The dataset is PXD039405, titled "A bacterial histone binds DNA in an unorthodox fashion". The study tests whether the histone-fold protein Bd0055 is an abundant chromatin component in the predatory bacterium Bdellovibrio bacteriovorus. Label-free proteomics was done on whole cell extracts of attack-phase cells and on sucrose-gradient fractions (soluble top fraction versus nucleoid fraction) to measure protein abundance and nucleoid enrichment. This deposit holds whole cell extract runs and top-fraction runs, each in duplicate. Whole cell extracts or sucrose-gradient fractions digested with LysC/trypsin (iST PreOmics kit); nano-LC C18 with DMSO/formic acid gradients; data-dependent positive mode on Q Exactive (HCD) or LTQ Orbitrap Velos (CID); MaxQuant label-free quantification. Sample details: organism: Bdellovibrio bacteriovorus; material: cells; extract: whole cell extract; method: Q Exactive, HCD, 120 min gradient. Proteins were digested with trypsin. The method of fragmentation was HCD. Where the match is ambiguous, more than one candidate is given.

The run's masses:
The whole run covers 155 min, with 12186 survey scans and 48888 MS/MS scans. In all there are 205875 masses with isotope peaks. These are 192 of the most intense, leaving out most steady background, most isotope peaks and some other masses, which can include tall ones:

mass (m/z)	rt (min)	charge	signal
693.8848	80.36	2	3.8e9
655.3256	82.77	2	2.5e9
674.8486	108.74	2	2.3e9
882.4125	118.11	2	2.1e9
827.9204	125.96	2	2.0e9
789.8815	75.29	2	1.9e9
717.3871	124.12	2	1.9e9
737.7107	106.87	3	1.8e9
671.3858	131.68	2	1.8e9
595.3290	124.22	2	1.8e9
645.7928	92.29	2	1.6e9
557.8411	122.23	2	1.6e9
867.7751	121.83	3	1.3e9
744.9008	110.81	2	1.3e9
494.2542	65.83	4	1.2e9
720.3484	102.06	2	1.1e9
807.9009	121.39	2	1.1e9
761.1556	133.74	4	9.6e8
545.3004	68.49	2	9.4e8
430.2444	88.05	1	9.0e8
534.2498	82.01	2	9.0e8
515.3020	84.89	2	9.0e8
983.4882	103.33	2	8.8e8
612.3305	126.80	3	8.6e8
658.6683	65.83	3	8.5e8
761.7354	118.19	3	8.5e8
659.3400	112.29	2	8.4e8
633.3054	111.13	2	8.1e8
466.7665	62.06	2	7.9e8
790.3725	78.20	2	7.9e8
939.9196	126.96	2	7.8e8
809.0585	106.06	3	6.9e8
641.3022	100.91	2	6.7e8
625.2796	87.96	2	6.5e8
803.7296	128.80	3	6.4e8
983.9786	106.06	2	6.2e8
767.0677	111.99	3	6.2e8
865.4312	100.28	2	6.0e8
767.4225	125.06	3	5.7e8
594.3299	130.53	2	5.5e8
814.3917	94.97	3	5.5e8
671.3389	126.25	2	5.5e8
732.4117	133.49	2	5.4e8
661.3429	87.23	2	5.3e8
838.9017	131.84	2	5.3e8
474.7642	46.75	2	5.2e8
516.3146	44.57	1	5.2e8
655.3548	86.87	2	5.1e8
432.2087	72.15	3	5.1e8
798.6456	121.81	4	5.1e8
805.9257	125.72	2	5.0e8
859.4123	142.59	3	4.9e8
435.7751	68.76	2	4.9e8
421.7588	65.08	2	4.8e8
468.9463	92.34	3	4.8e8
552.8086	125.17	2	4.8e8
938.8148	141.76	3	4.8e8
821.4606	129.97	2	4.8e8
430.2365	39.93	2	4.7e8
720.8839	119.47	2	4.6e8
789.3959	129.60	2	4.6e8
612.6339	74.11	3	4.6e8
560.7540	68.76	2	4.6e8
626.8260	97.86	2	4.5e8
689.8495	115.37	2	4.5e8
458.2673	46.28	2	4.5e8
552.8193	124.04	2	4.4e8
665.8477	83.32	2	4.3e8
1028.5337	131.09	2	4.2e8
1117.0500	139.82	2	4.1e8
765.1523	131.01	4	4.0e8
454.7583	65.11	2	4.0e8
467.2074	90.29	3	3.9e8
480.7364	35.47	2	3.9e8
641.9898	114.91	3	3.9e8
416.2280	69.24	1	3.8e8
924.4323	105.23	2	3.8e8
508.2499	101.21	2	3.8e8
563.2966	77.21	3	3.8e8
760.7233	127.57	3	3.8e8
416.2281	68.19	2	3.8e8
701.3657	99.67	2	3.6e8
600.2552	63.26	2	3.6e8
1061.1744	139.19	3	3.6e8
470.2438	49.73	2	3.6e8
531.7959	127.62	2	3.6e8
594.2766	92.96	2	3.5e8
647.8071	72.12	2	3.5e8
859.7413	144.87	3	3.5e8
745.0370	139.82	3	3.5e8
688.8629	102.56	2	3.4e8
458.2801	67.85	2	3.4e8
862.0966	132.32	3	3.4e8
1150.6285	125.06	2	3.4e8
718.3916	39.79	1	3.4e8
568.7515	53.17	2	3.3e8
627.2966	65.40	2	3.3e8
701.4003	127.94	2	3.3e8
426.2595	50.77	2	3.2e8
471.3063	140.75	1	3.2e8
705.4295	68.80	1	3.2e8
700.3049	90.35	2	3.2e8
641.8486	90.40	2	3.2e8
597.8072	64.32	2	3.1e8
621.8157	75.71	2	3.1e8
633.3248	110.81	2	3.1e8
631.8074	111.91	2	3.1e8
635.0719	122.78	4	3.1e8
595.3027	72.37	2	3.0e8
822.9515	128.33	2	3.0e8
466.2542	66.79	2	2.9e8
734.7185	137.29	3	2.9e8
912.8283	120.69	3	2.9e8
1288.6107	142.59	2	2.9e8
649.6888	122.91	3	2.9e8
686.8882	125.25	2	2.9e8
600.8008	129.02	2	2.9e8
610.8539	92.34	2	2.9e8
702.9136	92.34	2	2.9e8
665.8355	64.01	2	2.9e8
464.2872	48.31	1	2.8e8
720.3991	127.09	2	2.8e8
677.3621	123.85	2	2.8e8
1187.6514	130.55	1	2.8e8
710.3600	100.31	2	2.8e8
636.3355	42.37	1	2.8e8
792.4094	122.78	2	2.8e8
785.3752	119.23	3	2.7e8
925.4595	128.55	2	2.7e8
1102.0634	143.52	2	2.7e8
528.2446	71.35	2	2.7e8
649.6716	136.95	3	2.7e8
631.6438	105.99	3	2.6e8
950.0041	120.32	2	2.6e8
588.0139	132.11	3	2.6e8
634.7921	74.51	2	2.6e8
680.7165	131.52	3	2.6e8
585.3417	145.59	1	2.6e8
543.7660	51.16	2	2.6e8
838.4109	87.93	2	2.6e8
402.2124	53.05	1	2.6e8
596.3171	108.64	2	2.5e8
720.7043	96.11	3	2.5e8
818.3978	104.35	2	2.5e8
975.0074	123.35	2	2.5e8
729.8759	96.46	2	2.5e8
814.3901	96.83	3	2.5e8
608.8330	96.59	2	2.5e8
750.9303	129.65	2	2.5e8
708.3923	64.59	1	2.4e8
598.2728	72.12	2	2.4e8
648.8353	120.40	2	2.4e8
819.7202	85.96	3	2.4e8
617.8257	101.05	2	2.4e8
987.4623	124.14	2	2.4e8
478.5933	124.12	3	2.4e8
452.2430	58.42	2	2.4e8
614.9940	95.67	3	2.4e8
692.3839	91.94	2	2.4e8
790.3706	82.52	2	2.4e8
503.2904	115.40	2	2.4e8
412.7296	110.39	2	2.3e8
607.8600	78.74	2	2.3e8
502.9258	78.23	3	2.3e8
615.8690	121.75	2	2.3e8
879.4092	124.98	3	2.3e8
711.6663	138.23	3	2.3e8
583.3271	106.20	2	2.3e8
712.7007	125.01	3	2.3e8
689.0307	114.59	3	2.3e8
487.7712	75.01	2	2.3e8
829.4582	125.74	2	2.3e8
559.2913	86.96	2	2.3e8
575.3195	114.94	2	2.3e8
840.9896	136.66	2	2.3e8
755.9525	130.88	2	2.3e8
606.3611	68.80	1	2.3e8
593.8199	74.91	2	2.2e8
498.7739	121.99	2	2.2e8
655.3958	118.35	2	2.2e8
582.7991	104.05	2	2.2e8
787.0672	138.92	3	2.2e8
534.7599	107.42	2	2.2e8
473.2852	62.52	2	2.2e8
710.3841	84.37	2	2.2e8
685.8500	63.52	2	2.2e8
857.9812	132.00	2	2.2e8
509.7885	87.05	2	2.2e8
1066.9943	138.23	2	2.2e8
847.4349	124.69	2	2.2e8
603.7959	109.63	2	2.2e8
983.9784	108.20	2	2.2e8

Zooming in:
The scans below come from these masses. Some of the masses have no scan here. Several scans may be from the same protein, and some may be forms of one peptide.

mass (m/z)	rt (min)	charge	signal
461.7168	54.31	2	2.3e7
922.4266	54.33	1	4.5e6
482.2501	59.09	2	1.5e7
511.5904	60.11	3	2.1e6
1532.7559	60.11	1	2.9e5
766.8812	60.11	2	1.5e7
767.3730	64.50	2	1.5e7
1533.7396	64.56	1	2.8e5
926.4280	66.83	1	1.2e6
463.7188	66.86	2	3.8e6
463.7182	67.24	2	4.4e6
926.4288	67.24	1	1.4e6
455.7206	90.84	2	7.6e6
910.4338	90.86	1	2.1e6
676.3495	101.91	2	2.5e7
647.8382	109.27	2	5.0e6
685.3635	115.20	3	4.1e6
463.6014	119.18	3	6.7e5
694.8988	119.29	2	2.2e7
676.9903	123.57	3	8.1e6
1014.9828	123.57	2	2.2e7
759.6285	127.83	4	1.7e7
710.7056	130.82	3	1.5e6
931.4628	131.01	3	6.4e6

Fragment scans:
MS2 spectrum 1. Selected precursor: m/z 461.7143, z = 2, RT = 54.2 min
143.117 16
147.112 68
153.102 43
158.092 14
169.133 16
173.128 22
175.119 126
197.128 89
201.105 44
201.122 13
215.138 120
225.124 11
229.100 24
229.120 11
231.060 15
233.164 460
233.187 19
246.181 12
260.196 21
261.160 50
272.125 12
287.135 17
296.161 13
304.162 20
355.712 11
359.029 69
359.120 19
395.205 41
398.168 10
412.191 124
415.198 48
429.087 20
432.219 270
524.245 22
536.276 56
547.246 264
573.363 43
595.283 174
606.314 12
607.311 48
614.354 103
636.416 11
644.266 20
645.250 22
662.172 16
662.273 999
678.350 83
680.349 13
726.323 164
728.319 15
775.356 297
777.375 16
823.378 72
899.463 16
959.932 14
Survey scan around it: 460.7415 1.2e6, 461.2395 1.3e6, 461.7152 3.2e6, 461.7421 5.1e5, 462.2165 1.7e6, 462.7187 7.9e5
Peptide: FLDDQER
Confidence: 90%
Close rivals: none
From: Nitrogen fixation specific regulatory protein NifA (nifA, Q6MRD2)
Assigned peaks: 158.092 = y1-NH3; 175.119 = y1; 201.122 = int LD-CO; 229.120 = int LD; 231.060 = int DD; 233.164 = a2; 261.160 = b2; 287.135 = y2-NH3; 304.162 = y2; 359.120 = int DDQ; 415.198 = y3-NH3; 432.219 = y3; 547.246 = y4; 644.266 = y5-H2O; 645.250 = y5-NH3; 662.273 = y5; 775.356 = y6
Probably mixed in: VPMAEGYR/2 at m/z 461.73, with 197.128 = b2; 395.205 = y3; 524.245 = y4; 595.283 = y5; 726.323 = y6; 823.378 = y7

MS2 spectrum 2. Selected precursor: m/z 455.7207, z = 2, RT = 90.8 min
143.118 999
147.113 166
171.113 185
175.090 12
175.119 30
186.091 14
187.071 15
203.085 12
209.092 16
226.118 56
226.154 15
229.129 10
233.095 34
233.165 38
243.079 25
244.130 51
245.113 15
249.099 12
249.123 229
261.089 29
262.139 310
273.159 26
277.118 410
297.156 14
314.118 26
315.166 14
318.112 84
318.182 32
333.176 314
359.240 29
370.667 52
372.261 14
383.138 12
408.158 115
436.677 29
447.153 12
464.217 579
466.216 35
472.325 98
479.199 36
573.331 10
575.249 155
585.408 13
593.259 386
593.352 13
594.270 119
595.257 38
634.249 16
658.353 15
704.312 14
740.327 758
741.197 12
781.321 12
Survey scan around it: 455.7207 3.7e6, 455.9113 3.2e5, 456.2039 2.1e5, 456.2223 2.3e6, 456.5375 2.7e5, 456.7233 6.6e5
Peptide: GLFEMADK
Confidence: 99%
Close rivals: none
From: Nitrogen fixation specific regulatory protein NifA (nifA, Q6MRD2)
Assigned peaks: 143.118 = a2; 147.113 = y1; 171.113 = b2; 175.090 = int MA-CO; 187.071 = int AD; 203.085 = int MA; 233.095 = int EM-CO; 243.079 = int EM-H2O; 244.130 = y2-H2O; 245.113 = y2-NH3; 249.123 = int FE-CO; 261.089 = int EM; 262.139 = y2; 277.118 = int FE; 315.166 = y3-H2O; 318.112 = int MAD; 318.182 = b3; 333.176 = y3; 370.667 = y6++; 408.158 = int FEM; 447.153 = int EMAD; 464.217 = y4; 479.199 = int FEMA; 575.249 = y5-H2O; 593.259 = y5; 740.327 = y6
Probably mixed in: KM(+15.99)DENFLLIAR/3 at m/z 455.91, with 175.119 = y1; 359.240 = y3; 472.325 = y4; 585.408 = y5; 634.249 = b5; 781.321 = b6

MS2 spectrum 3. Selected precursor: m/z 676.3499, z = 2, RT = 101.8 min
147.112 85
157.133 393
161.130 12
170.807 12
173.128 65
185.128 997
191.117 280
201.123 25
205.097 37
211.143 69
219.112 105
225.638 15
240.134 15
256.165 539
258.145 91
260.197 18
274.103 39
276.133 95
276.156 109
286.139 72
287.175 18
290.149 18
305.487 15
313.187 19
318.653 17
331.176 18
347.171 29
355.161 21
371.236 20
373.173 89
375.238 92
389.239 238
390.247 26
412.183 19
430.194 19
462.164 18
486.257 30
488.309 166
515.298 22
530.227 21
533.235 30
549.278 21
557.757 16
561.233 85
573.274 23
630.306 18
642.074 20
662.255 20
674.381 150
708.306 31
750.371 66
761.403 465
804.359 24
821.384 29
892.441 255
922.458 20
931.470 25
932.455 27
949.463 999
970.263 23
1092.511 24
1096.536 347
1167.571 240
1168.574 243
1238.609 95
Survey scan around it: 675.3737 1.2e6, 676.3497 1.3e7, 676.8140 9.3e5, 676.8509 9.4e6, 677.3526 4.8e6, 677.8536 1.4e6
Peptide: LAAFGMSGEVIEK
Confidence: 99%
Close rivals: none
From: Nitrogen fixation specific regulatory protein NifA (nifA, Q6MRD2)
Assigned peaks: 147.112 = y1; 157.133 = a2; 185.128 = b2; 191.117 = int AF-CO; 205.097 = int FG; 219.112 = int AF; 256.165 = b3; 258.145 = y2-H2O; 274.103 = int SGE; 276.133 = int AFG; 276.156 = y2; 286.139 = int GEV; 290.149 = int AAF; 347.171 = int AAFG; 373.173 = int SGEV; 389.239 = y3; 488.309 = y4; 674.381 = y6; 761.403 = y7; 892.441 = y8; 949.463 = y9; 1096.536 = y10; 1167.571 = y11; 1168.574 = y11 iso1; 1238.609 = y12

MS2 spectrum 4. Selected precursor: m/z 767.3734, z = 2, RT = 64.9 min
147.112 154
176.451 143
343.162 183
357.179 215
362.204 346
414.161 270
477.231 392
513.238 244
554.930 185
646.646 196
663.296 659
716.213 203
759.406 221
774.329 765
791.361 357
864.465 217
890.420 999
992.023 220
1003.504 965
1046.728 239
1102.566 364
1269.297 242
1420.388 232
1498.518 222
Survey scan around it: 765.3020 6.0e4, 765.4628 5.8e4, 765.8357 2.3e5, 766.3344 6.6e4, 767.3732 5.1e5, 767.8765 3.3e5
Peptide: GADSTVLVQGEN(+0.98)GTGK
Confidence: 98%
Close rivals: none
From: Nitrogen fixation specific regulatory protein NifA (nifA, Q6MRD2)
Assigned peaks: 147.112 = y1; 362.204 = y4; 414.161 = b5-H2O; 477.231 = y5; 513.238 = b6-H2O; 663.296 = y7; 774.329 = y8-NH3; 791.361 = y8; 890.420 = y9; 1003.504 = y10; 1102.566 = y11

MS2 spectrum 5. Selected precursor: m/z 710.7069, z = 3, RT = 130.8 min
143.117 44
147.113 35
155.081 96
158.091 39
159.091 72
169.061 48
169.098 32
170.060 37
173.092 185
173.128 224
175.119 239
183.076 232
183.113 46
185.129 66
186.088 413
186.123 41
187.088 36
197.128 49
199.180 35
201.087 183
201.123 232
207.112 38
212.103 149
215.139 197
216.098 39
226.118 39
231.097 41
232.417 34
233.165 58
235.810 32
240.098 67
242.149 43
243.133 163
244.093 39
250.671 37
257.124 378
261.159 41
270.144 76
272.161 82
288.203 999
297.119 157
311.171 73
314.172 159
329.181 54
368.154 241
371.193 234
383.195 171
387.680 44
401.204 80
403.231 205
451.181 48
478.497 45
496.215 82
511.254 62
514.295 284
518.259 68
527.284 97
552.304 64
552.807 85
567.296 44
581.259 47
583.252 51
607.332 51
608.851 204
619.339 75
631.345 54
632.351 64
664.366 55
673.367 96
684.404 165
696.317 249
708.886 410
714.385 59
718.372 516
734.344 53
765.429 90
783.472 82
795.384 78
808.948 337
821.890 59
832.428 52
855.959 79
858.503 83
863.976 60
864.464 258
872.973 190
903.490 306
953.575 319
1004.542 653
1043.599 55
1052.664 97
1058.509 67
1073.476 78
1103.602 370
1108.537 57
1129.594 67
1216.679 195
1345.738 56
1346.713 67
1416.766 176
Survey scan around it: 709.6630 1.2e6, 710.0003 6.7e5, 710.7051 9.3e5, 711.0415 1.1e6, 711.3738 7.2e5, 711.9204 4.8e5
Peptide: EAGQQSIAELVTK(+57.02)SLDDLR
Confidence: 90%
Close rivals: none
From: Nitrogen fixation specific regulatory protein NifA (nifA, Q6MRD2)
Assigned peaks: 158.091 = y1-NH3; 173.092 = a2; 173.128 = int SI-CO; 175.119 = y1; 183.076 = b2-H2O; 183.113 = int SI-H2O; 185.129 = int IA; 186.088 = int GQ; 201.087 = b2; 201.123 = int SI; 215.139 = int EL-CO; 216.098 = int QS; 240.098 = b3-H2O; 243.133 = int EL; 257.124 = int QQ; 272.161 = int SIA; 288.203 = y2; 311.171 = int QSI-H2O; 314.172 = int IAE; 329.181 = int QSI; 368.154 = b4-H2O; 401.204 = int SIAE; 403.231 = y3; 496.215 = b5-H2O; 518.259 = y4; 552.304 = y9++; 552.807 = y9++ iso1; 583.252 = b6-H2O; 608.851 = y10++; 631.345 = y5; 664.366 = y11-H2O++; 673.367 = y11++; 708.886 = y12++; 718.372 = y6; 765.429 = y13++; 808.948 = y14++; 863.976 = y15-H2O++; 864.464 = y15-NH3++; 872.973 = y15++; 903.490 = y7; 1004.542 = y8; 1103.602 = y9; 1216.679 = y10; 1345.738 = y11; 1416.766 = y12

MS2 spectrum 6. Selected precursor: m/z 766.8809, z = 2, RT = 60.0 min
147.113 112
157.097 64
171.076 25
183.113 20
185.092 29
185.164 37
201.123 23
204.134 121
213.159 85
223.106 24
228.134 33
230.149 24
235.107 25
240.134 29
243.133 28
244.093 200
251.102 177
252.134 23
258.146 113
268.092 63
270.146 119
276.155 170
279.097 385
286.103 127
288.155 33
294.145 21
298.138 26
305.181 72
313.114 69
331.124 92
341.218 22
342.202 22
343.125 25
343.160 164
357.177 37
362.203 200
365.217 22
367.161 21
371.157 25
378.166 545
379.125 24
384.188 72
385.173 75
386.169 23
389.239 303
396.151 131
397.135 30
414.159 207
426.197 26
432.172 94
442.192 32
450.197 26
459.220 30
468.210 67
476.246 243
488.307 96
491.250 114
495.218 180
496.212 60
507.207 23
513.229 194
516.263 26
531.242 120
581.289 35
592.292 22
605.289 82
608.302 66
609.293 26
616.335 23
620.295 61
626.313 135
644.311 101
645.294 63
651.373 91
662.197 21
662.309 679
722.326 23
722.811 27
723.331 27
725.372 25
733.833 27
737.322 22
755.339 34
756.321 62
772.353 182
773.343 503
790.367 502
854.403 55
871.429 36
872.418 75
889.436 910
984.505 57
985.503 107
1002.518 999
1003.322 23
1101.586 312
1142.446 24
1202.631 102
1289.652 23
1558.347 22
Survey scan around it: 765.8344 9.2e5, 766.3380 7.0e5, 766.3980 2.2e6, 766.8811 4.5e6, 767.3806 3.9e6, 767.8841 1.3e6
Relative to scan 4, this peptide measures about 0.98 Da lighter. Shared peaks include that scan's y1 and y4. Shifted by that mass: that scan's y5 to 476.246, y7 to 662.309, y8 to 790.367, y9 to 889.436, y10 to 1002.518.
Peptide: GADSTVLVQGENGTGK
Confidence: 99%
Close rivals: none
From: Nitrogen fixation specific regulatory protein NifA (nifA, Q6MRD2)
Assigned peaks: 147.113 = y1; 183.113 = int TV-H2O; 185.164 = int VL-CO; 201.123 = int TV; 204.134 = y2; 213.159 = int VL; 228.134 = int VQ; 244.093 = b3; 288.155 = y3-NH3; 305.181 = y3; 313.114 = b4-H2O; 331.124 = b4; 341.218 = int LVQ; 362.203 = y4; 414.159 = b5-H2O; 432.172 = b5; 459.220 = y5-NH3; 476.246 = y5; 513.229 = b6-H2O; 531.242 = b6; 605.289 = y6; 626.313 = b7-H2O; 662.309 = y7; 772.353 = y8-H2O; 773.343 = y8-NH3; 790.367 = y8; 871.429 = y9-H2O; 889.436 = y9; 984.505 = y10-H2O; 1002.518 = y10; 1101.586 = y11; 1202.631 = y12

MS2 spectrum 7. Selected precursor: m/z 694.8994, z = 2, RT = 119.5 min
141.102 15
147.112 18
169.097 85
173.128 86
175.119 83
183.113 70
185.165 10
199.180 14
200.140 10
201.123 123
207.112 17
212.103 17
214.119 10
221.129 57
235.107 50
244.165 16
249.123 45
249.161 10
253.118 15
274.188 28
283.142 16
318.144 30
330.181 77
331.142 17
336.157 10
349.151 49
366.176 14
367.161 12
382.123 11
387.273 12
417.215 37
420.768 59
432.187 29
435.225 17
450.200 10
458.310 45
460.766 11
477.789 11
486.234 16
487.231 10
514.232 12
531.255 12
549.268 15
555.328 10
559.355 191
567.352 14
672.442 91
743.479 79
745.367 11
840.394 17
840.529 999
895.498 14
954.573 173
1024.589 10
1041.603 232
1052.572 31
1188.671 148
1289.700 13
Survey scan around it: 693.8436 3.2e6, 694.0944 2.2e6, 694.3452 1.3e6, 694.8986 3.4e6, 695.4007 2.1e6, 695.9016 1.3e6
Peptide: VTFSNPAITALVR
Confidence: 99%
Close rivals: none
From: Nitrogen fixation specific regulatory protein NifA (nifA, Q6MRD2)
Assigned peaks: 141.102 = int PA-CO; 169.097 = int PA; 173.128 = a2; 175.119 = y1; 183.113 = b2-H2O; 201.123 = b2; 207.112 = int FS-CO; 212.103 = int NP; 221.129 = int TF-CO; 235.107 = int FS; 249.123 = int TF; 274.188 = y2; 283.142 = int NPA; 318.144 = int TFS-H2O; 330.181 = b3-H2O; 331.142 = int FSN-H2O; 336.157 = int TFS; 349.151 = int FSN; 387.273 = y3; 417.215 = b4-H2O; 420.768 = y8++; 435.225 = b4; 450.200 = int TFSN; 458.310 = y4; 477.789 = y9++; 531.255 = b5-H2O; 549.268 = b5; 559.355 = y5; 567.352 = int PAITAL; 672.442 = y6; 743.479 = y7; 840.529 = y8; 954.573 = y9; 1024.589 = y10-NH3; 1041.603 = y10; 1188.671 = y11

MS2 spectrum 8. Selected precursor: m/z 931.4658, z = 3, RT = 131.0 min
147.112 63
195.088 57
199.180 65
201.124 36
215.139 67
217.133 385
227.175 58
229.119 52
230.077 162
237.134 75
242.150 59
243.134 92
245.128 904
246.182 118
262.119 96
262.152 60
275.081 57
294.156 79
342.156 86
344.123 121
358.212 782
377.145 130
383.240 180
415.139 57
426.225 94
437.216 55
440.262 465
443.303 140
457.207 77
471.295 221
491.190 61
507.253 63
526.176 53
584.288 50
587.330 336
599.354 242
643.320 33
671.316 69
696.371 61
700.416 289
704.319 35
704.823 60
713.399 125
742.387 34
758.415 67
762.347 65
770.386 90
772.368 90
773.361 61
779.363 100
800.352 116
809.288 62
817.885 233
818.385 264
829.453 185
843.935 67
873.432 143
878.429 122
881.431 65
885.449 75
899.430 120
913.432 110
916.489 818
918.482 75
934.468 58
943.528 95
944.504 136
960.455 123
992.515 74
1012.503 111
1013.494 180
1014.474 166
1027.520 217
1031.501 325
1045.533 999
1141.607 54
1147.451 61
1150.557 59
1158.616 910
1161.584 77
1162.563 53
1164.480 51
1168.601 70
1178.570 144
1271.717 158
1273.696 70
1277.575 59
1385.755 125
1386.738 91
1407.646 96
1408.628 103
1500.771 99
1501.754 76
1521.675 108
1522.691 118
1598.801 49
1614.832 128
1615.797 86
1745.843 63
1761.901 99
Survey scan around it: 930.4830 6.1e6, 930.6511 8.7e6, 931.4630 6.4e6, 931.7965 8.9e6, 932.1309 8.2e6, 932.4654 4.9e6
Peptide: PFIIQNC(+57.02)SAFNDNLLESELFGHVK
Confidence: 99%
Close rivals: none
From: Nitrogen fixation specific regulatory protein NifA (nifA, Q6MRD2)
Assigned peaks: 147.112 = y1; 195.088 = int GH; 199.180 = int II-CO; 215.139 = int LE-CO; 217.133 = a2; 227.175 = int II; 230.077 = int ND; 237.134 = int HV; 242.150 = int IQ; 243.134 = int LE; 245.128 = b2; 246.182 = y2; 262.119 = int FN; 275.081 = int NC(+57.02); 294.156 = int GHV; 342.156 = int FGH; 344.123 = int NDN; 358.212 = b3; 377.145 = int FND; 383.240 = y3; 440.262 = y4; 443.303 = a4; 457.207 = int NDNL; 471.295 = b4; 491.190 = int FNDN; 587.330 = y5; 599.354 = b5; 696.371 = b6-NH3; 700.416 = y6; 713.399 = b6; 742.387 = y13-NH3++; 829.453 = y7; 873.432 = b7; 881.431 = y15++; 916.489 = y8; 960.455 = b8; 1013.494 = b9-H2O; 1014.474 = b9-NH3; 1027.520 = y9-H2O; 1031.501 = b9; 1045.533 = y9; 1141.607 = y10-NH3; 1158.616 = y10; 1178.570 = b10; 1271.717 = y11; 1385.755 = y12; 1407.646 = b12; 1500.771 = y13; 1521.675 = b13; 1522.691 = b13 iso1; 1614.832 = y14; 1761.901 = y15

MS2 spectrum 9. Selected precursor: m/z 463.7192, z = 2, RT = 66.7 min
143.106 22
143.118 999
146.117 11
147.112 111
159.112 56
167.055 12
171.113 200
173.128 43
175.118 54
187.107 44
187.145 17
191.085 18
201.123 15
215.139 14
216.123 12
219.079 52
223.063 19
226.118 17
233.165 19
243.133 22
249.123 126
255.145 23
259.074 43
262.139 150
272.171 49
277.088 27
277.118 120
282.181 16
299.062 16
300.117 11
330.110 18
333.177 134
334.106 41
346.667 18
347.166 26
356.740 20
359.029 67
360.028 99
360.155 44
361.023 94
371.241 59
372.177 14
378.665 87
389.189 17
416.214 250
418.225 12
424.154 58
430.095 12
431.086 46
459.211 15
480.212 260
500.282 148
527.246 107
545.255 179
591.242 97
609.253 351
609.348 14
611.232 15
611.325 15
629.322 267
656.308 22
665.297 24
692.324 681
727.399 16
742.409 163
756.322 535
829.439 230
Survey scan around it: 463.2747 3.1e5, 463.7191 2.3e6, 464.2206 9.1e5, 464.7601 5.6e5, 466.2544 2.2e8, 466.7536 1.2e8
Compared with scan 2, the neutral mass is about 16.00 Da heavier. The peaks in common include that scan's b2, y1, y2 and y3. Shifted by that mass, divided by the ion's charge: that scan's y4 to 480.212, y5 to 609.253, y6 to 756.322, y6++ to 378.665.
Peptide: GLFEM(+15.99)ADK
Confidence: 99%
Close rivals: none
From: Nitrogen fixation specific regulatory protein NifA (nifA, Q6MRD2)
Assigned peaks: 143.118 = a2; 147.112 = y1; 171.113 = b2; 191.085 = int M(+15.99)A-CO; 219.079 = int M(+15.99)A; 249.123 = int FE-CO; 262.139 = y2; 277.118 = int FE; 333.177 = y3; 334.106 = int M(+15.99)AD; 346.667 = y6-CH4SO++; 378.665 = y6++; 416.214 = y4-CH4SO; 424.154 = int FEM(+15.99); 480.212 = y4; 545.255 = y5-CH4SO; 591.242 = y5-H2O; 609.253 = y5; 665.297 = b6; 692.324 = y6-CH4SO; 756.322 = y6

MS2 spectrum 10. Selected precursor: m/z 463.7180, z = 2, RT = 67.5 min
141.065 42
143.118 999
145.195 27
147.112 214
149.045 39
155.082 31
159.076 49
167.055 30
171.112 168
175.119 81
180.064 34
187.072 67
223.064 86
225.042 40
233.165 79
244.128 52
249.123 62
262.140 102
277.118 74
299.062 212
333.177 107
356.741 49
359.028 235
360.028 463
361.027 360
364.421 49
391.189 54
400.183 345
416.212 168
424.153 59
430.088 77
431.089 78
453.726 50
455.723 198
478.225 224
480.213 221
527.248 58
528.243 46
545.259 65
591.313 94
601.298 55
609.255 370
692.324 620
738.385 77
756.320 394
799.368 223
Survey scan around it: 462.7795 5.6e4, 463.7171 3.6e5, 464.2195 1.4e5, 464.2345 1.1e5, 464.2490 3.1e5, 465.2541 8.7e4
Same precursor as scan 9. Recurring here: that scan's b2, y1, y2, y3, y4, y5 and y6.
Peptide: GLFEM(+15.99)ADK
Confidence: 99%
Close rivals: none
From: Nitrogen fixation specific regulatory protein NifA (nifA, Q6MRD2)
Assigned peaks: 143.118 = a2; 147.112 = y1; 171.112 = b2; 244.128 = y2-H2O; 262.140 = y2; 333.177 = y3; 416.212 = y4-CH4SO; 424.153 = int FEM(+15.99); 480.213 = y4; 545.259 = y5-CH4SO; 601.298 = b6-CH4SO; 609.255 = y5; 692.324 = y6-CH4SO; 756.320 = y6

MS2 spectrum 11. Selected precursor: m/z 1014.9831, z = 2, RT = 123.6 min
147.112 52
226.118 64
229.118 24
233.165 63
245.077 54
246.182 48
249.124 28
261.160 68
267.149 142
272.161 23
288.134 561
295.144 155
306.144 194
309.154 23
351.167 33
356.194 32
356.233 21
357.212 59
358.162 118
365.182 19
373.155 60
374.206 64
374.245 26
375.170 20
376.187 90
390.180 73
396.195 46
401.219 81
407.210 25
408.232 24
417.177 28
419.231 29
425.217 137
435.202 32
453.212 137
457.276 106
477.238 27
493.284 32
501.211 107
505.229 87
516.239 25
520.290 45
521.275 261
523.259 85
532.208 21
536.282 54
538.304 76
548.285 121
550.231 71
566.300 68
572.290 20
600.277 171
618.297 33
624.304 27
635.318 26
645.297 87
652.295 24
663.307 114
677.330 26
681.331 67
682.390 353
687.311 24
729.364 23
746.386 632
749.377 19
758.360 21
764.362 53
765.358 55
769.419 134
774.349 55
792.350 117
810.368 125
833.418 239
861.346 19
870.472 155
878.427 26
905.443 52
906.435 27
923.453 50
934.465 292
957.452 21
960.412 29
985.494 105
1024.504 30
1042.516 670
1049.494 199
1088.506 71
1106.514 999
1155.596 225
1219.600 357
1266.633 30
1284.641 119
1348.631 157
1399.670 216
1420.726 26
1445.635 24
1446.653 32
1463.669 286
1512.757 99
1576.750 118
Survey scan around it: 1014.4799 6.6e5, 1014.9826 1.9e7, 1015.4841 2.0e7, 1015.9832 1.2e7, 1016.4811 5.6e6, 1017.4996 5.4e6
Peptide: GTFFLDEIGDTSPQM(+15.99)QVK
Confidence: 99%
Close rivals: none
From: Nitrogen fixation specific regulatory protein NifA (nifA, Q6MRD2)
Assigned peaks: 147.112 = y1; 226.118 = int PQ; 229.118 = int LD; 233.165 = int FL-CO; 245.077 = int DE; 246.182 = y2; 249.124 = int TF; 261.160 = int FL; 267.149 = int FF-CO; 288.134 = b3-H2O; 295.144 = int FF; 306.144 = b3; 357.212 = y3-NH3; 358.162 = int LDE; 373.155 = int PQM(+15.99); 374.245 = y3; 375.170 = int M(+15.99)QV; 376.187 = int FLD; 425.217 = a4; 435.202 = b4-H2O; 453.212 = b4; 457.276 = y4-CH4SO; 501.211 = int PQM(+15.99)Q; 505.229 = int FLDE; 516.239 = y9-H2O++; 521.275 = y4; 538.304 = a5; 548.285 = b5-H2O; 566.300 = b5; 600.277 = int PQM(+15.99)QV; 663.307 = b6-H2O; 681.331 = b6; 682.390 = y6-CH4SO; 729.364 = y6-NH3; 746.386 = y6; 769.419 = y7-CH4SO; 792.350 = b7-H2O; 810.368 = b7; 833.418 = y7; 870.472 = y8-CH4SO; 905.443 = b8-H2O; 923.453 = b8; 934.465 = y8; 985.494 = y9-CH4SO; 1042.516 = y10-CH4SO; 1049.494 = y9; 1088.506 = y10-H2O; 1106.514 = y10; 1155.596 = y11-CH4SO; 1219.600 = y11; 1284.641 = y12-CH4SO; 1348.631 = y12; 1399.670 = y13-CH4SO; 1446.653 = y13-NH3; 1463.669 = y13; 1512.757 = y14-CH4SO; 1576.750 = y14

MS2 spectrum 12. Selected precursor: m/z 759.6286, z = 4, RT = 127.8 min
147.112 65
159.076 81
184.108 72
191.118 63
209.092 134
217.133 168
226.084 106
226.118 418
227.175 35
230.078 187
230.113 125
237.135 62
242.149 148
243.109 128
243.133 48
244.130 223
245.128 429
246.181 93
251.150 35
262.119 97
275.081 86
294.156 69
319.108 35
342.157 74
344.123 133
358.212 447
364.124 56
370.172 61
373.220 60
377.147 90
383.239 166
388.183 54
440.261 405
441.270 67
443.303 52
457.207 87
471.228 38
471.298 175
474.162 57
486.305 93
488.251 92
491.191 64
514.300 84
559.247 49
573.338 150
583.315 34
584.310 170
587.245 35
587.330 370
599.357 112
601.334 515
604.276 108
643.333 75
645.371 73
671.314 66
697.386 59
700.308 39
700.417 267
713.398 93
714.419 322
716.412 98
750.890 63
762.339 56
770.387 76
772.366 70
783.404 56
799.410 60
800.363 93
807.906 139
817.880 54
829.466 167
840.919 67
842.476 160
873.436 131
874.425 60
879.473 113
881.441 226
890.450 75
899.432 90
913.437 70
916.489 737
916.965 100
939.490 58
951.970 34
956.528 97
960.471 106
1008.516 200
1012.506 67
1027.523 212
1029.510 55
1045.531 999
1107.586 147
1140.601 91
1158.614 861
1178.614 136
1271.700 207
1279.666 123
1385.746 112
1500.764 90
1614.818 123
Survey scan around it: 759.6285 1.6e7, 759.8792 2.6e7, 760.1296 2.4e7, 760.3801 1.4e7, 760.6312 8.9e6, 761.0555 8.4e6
Against scan 8, the neutral mass is about 243.11 Da heavier. The peaks in common include that scan's y8, y9, y10, y11, y12, y13, y14 and y15++. Shifted by that mass: that scan's b3 to 601.334 (b5 here), b4 to 714.419 (b6 here), b5 to 842.476 (b7 here), b6 to 956.528 (b8 here).
Peptide: DKPFIIQNC(+57.02)SAFNDNLLESELFGHVK
Confidence: 99%
Close rivals: none
From: Nitrogen fixation specific regulatory protein NifA (nifA, Q6MRD2)
Assigned peaks: 147.112 = y1; 159.076 = int SA; 217.133 = int PF-CO; 226.118 = b2-H2O; 227.175 = int II; 230.078 = int ND; 237.135 = int HV; 242.149 = int IQ; 243.109 = int QN; 243.133 = int LE; 244.130 = b2; 245.128 = int PF; 246.181 = y2; 262.119 = int FN; 275.081 = int NC(+57.02); 294.156 = int GHV; 319.108 = int C(+57.02)SA; 342.157 = int FGH; 344.123 = int NDN; 358.212 = int PFI; 377.147 = int FND; 383.239 = y3; 440.261 = y4; 457.207 = int NDNL; 471.228 = b4-NH3; 471.298 = int PFII; 486.305 = int KPFI; 488.251 = b4; 491.191 = int FNDN; 573.338 = a5; 584.310 = b5-NH3; 587.330 = y5; 599.357 = int PFIIQ; 601.334 = b5; 697.386 = b6-NH3; 700.417 = y6; 713.398 = int PFIIQN; 714.419 = b6; 750.890 = y13++; 807.906 = y14++; 829.466 = y7; 842.476 = b7; 881.441 = y15++; 916.489 = y8; 916.965 = y16++; 939.490 = b8-NH3; 951.970 = y17-NH3++; 956.528 = b8; 960.471 = y17++; 1012.506 = precursor+++; 1027.523 = y9-H2O; 1045.531 = y9; 1140.601 = y10-H2O; 1158.614 = y10; 1271.700 = y11; 1385.746 = y12; 1500.764 = y13; 1614.818 = y14

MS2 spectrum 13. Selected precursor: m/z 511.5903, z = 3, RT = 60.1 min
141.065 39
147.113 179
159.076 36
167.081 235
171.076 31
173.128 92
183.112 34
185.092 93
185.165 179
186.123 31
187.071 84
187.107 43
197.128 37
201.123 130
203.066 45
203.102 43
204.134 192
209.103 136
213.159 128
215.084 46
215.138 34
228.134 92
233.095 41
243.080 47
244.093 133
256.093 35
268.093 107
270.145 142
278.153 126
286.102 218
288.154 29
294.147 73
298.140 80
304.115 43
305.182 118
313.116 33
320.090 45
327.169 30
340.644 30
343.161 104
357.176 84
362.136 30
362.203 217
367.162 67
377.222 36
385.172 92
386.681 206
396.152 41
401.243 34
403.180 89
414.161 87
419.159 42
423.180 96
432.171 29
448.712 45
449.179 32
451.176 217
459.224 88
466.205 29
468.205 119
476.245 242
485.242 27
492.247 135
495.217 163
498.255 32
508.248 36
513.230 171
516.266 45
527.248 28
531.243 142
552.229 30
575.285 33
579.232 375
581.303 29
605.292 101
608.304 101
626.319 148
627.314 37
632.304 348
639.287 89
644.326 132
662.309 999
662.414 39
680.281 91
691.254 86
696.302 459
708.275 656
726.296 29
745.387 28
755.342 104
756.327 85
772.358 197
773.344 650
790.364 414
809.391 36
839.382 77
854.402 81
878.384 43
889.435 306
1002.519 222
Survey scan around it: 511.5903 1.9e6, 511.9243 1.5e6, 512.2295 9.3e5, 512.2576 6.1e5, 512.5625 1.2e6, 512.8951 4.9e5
Same neutral mass as scan 6, in a different charge state and at about the same time. Shared peaks include that scan's y3, y4, y5, y6, y7, y8, y9 and y10.
Peptide: GADSTVLVQGENGTGK
Confidence: 99%
Close rivals: none
From: Nitrogen fixation specific regulatory protein NifA (nifA, Q6MRD2)
Assigned peaks: 141.065 = int GT-H2O; 147.113 = y1; 159.076 = int GT; 173.128 = int TV-CO; 183.112 = int TV-H2O; 185.165 = int VL-CO; 186.123 = y2-H2O; 187.071 = int AD; 187.107 = y2-NH3; 201.123 = int TV; 203.066 = int DS; 204.134 = y2; 213.159 = int VL; 228.134 = int VQ; 244.093 = b3; 286.102 = int DST-H2O; 288.154 = y3-NH3; 304.115 = int DST; 305.182 = y3; 313.116 = b4-H2O; 362.203 = y4; 386.681 = y8-H2O++; 403.180 = int DSTV; 414.161 = b5-H2O; 432.171 = b5; 459.224 = y5-NH3; 476.245 = y5; 513.230 = b6-H2O; 531.243 = b6; 605.292 = y6; 626.319 = b7-H2O; 644.326 = b7; 662.309 = y7; 772.358 = y8-H2O; 773.344 = y8-NH3; 790.364 = y8; 889.435 = y9; 1002.519 = y10

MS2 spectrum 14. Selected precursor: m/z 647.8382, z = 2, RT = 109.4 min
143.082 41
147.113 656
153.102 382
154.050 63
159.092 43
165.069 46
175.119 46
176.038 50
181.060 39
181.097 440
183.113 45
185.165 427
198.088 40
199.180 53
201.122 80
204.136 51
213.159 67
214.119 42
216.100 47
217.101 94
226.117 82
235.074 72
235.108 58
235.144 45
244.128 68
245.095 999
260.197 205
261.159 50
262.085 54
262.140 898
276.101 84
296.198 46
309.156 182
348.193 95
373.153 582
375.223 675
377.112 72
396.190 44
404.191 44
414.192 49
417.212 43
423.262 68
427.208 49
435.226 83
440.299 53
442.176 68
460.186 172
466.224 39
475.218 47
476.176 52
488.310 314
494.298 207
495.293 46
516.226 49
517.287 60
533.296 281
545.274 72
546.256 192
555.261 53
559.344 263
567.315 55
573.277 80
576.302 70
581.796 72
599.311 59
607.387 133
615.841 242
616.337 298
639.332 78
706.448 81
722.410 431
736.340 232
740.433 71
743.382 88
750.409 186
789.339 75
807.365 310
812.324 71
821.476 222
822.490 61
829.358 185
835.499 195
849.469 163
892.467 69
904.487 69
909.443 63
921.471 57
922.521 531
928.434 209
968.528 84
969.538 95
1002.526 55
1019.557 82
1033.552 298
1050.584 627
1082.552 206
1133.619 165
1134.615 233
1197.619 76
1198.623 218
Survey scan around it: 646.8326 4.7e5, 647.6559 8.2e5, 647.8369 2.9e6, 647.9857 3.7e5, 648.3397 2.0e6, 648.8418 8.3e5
Peptide: PM(+15.99)QSLYALLDK
Confidence: 99%
Close rivals: none
From: Nitrogen fixation specific regulatory protein NifA (nifA, Q6MRD2)
Assigned peaks: 147.113 = y1; 181.097 = b2-CH4SO; 183.113 = int SL-H2O; 198.088 = int QS-H2O; 201.122 = int SL; 216.100 = int QS; 217.101 = a2; 235.108 = int YA; 244.128 = y2-H2O; 245.095 = b2; 262.140 = y2; 276.101 = int M(+15.99)Q; 309.156 = b3-CH4SO; 348.193 = int LYA; 373.153 = b3; 375.223 = y3; 396.190 = b4-CH4SO; 435.226 = int SLYA; 442.176 = b4-H2O; 460.186 = b4; 488.310 = y4; 517.287 = y9-NH3++; 545.274 = a5; 555.261 = b5-H2O; 559.344 = y5; 567.315 = y10-CH4SO++; 573.277 = b5; 599.311 = y10++; 615.841 = precursor-CH4SO++; 616.337 = precursor-CH4SO++ iso1; 639.332 = precursor-NH3++; 722.410 = y6; 736.340 = b6; 807.365 = b7; 835.499 = y7; 922.521 = y8; 969.538 = b9-CH4SO; 1033.552 = b9; 1050.584 = y9; 1133.619 = y10-CH4SO; 1134.615 = y10-CH4SO iso1; 1197.619 = y10

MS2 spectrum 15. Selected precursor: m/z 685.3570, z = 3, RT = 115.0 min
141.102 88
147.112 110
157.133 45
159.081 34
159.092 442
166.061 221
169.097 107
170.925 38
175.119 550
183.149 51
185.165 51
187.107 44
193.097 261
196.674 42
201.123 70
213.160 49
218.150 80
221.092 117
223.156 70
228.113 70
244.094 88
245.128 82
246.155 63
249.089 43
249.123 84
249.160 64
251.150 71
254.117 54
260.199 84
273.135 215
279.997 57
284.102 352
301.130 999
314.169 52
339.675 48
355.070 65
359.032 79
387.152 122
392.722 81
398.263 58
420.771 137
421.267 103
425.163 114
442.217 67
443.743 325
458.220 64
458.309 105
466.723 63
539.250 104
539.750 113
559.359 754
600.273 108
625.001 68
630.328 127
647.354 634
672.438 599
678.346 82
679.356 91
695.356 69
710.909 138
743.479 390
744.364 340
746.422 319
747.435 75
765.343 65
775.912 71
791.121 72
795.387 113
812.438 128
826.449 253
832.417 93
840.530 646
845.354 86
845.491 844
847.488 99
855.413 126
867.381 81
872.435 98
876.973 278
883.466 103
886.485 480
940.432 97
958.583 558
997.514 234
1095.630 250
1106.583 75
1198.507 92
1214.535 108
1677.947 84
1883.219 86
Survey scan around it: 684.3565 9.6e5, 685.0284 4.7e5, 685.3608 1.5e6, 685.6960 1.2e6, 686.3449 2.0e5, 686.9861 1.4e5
Compared with scan 7, this peptide measures about 665.26 Da heavier. Shared peaks include scan 7's y1, y4, y5, y6, y7, y8 and y8++. Shifted by that mass: scan 7's b5 to 1214.535 (b11 here).
Peptide: GYDSDKVTFSNPAITALVR
Confidence: 90%
Close rivals: none
From: Nitrogen fixation specific regulatory protein NifA (nifA, Q6MRD2)
Assigned peaks: 175.119 = y1; 193.097 = a2; 221.092 = b2; 420.771 = y8++; 458.309 = y4; 559.359 = y5; 672.438 = y6; 679.356 = precursor-H2O+++; 743.479 = y7; 765.343 = b7; 840.530 = y8; 1214.535 = b11

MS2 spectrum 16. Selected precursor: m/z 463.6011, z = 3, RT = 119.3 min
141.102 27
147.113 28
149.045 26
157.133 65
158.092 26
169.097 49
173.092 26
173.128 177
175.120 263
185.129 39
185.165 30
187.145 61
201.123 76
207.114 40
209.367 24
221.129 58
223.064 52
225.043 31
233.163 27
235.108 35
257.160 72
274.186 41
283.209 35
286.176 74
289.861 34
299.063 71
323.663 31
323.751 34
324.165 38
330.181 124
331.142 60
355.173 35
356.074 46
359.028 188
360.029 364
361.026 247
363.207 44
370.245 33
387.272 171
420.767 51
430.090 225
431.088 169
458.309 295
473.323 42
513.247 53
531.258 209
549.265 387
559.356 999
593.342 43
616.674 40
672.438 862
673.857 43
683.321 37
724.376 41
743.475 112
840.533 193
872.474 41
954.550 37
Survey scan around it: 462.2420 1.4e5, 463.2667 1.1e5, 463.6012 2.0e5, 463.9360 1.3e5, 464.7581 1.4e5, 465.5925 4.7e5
The same neutral mass as scan 7, in a different charge state and at about the same time. Shared peaks include that scan's y2, y3, y4, y5, y6, y7, y8 and y8++.
Peptide: VTFSNPAITALVR
Confidence: 99%
Close rivals: none
From: Nitrogen fixation specific regulatory protein NifA (nifA, Q6MRD2)
Assigned peaks: 141.102 = int PA-CO; 157.133 = int AI-CO; 158.092 = y1-NH3; 169.097 = int PA; 173.092 = int TA; 173.128 = a2; 175.120 = y1; 185.129 = int AI; 201.123 = b2; 207.114 = int FS-CO; 235.108 = int FS; 257.160 = y2-NH3; 274.186 = y2; 286.176 = int AIT; 330.181 = b3-H2O; 370.245 = y3-NH3; 387.272 = y3; 420.767 = y8++; 458.309 = y4; 531.258 = b5-H2O; 549.265 = b5; 559.356 = y5; 672.438 = y6; 743.475 = y7; 840.533 = y8

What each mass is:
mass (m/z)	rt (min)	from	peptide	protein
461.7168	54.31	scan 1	FLDDQER	nifA
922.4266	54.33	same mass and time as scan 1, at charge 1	FLDDQER	nifA
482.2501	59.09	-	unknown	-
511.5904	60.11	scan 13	GADSTVLVQGENGTGK	nifA
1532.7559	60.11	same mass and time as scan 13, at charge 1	GADSTVLVQGENGTGK	nifA
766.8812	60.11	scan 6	GADSTVLVQGENGTGK	nifA
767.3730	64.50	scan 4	GADSTVLVQGEN(+0.98)GTGK	nifA
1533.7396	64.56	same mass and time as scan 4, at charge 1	GADSTVLVQGEN(+0.98)GTGK	nifA
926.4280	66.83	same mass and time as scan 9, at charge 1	GLFEM(+15.99)ADK	nifA
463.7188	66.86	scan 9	GLFEM(+15.99)ADK	nifA
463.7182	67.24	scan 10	GLFEM(+15.99)ADK	nifA
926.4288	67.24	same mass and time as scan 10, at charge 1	GLFEM(+15.99)ADK	nifA
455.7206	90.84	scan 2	GLFEMADK	nifA
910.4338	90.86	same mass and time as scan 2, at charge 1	GLFEMADK	nifA
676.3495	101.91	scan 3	LAAFGMSGEVIEK	nifA
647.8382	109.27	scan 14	PM(+15.99)QSLYALLDK	nifA
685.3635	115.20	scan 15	GYDSDKVTFSNPAITALVR	nifA
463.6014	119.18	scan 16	VTFSNPAITALVR	nifA
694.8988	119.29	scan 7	VTFSNPAITALVR	nifA
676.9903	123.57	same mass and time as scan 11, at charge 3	GTFFLDEIGDTSPQM(+15.99)QVK	nifA
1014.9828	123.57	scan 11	GTFFLDEIGDTSPQM(+15.99)QVK	nifA
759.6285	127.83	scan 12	DKPFIIQNC(+57.02)SAFNDNLLESELFGHVK	nifA
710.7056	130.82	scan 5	EAGQQSIAELVTK(+57.02)SLDDLR	nifA
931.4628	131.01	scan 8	PFIIQNC(+57.02)SAFNDNLLESELFGHVK	nifA

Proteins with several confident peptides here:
- Scans 1, 2, 3, 4, 5, 6, 7, 8, 9, 10, 11, 12, 13, 14, 15 and 16: 11 peptides of Nitrogen fixation specific regulatory protein NifA (nifA, Q6MRD2). These scans cover residues 56-74, 76-94, 149-161, 168-174, 224-234, 237-252, 267-292 and 304-329 of its 535 residues.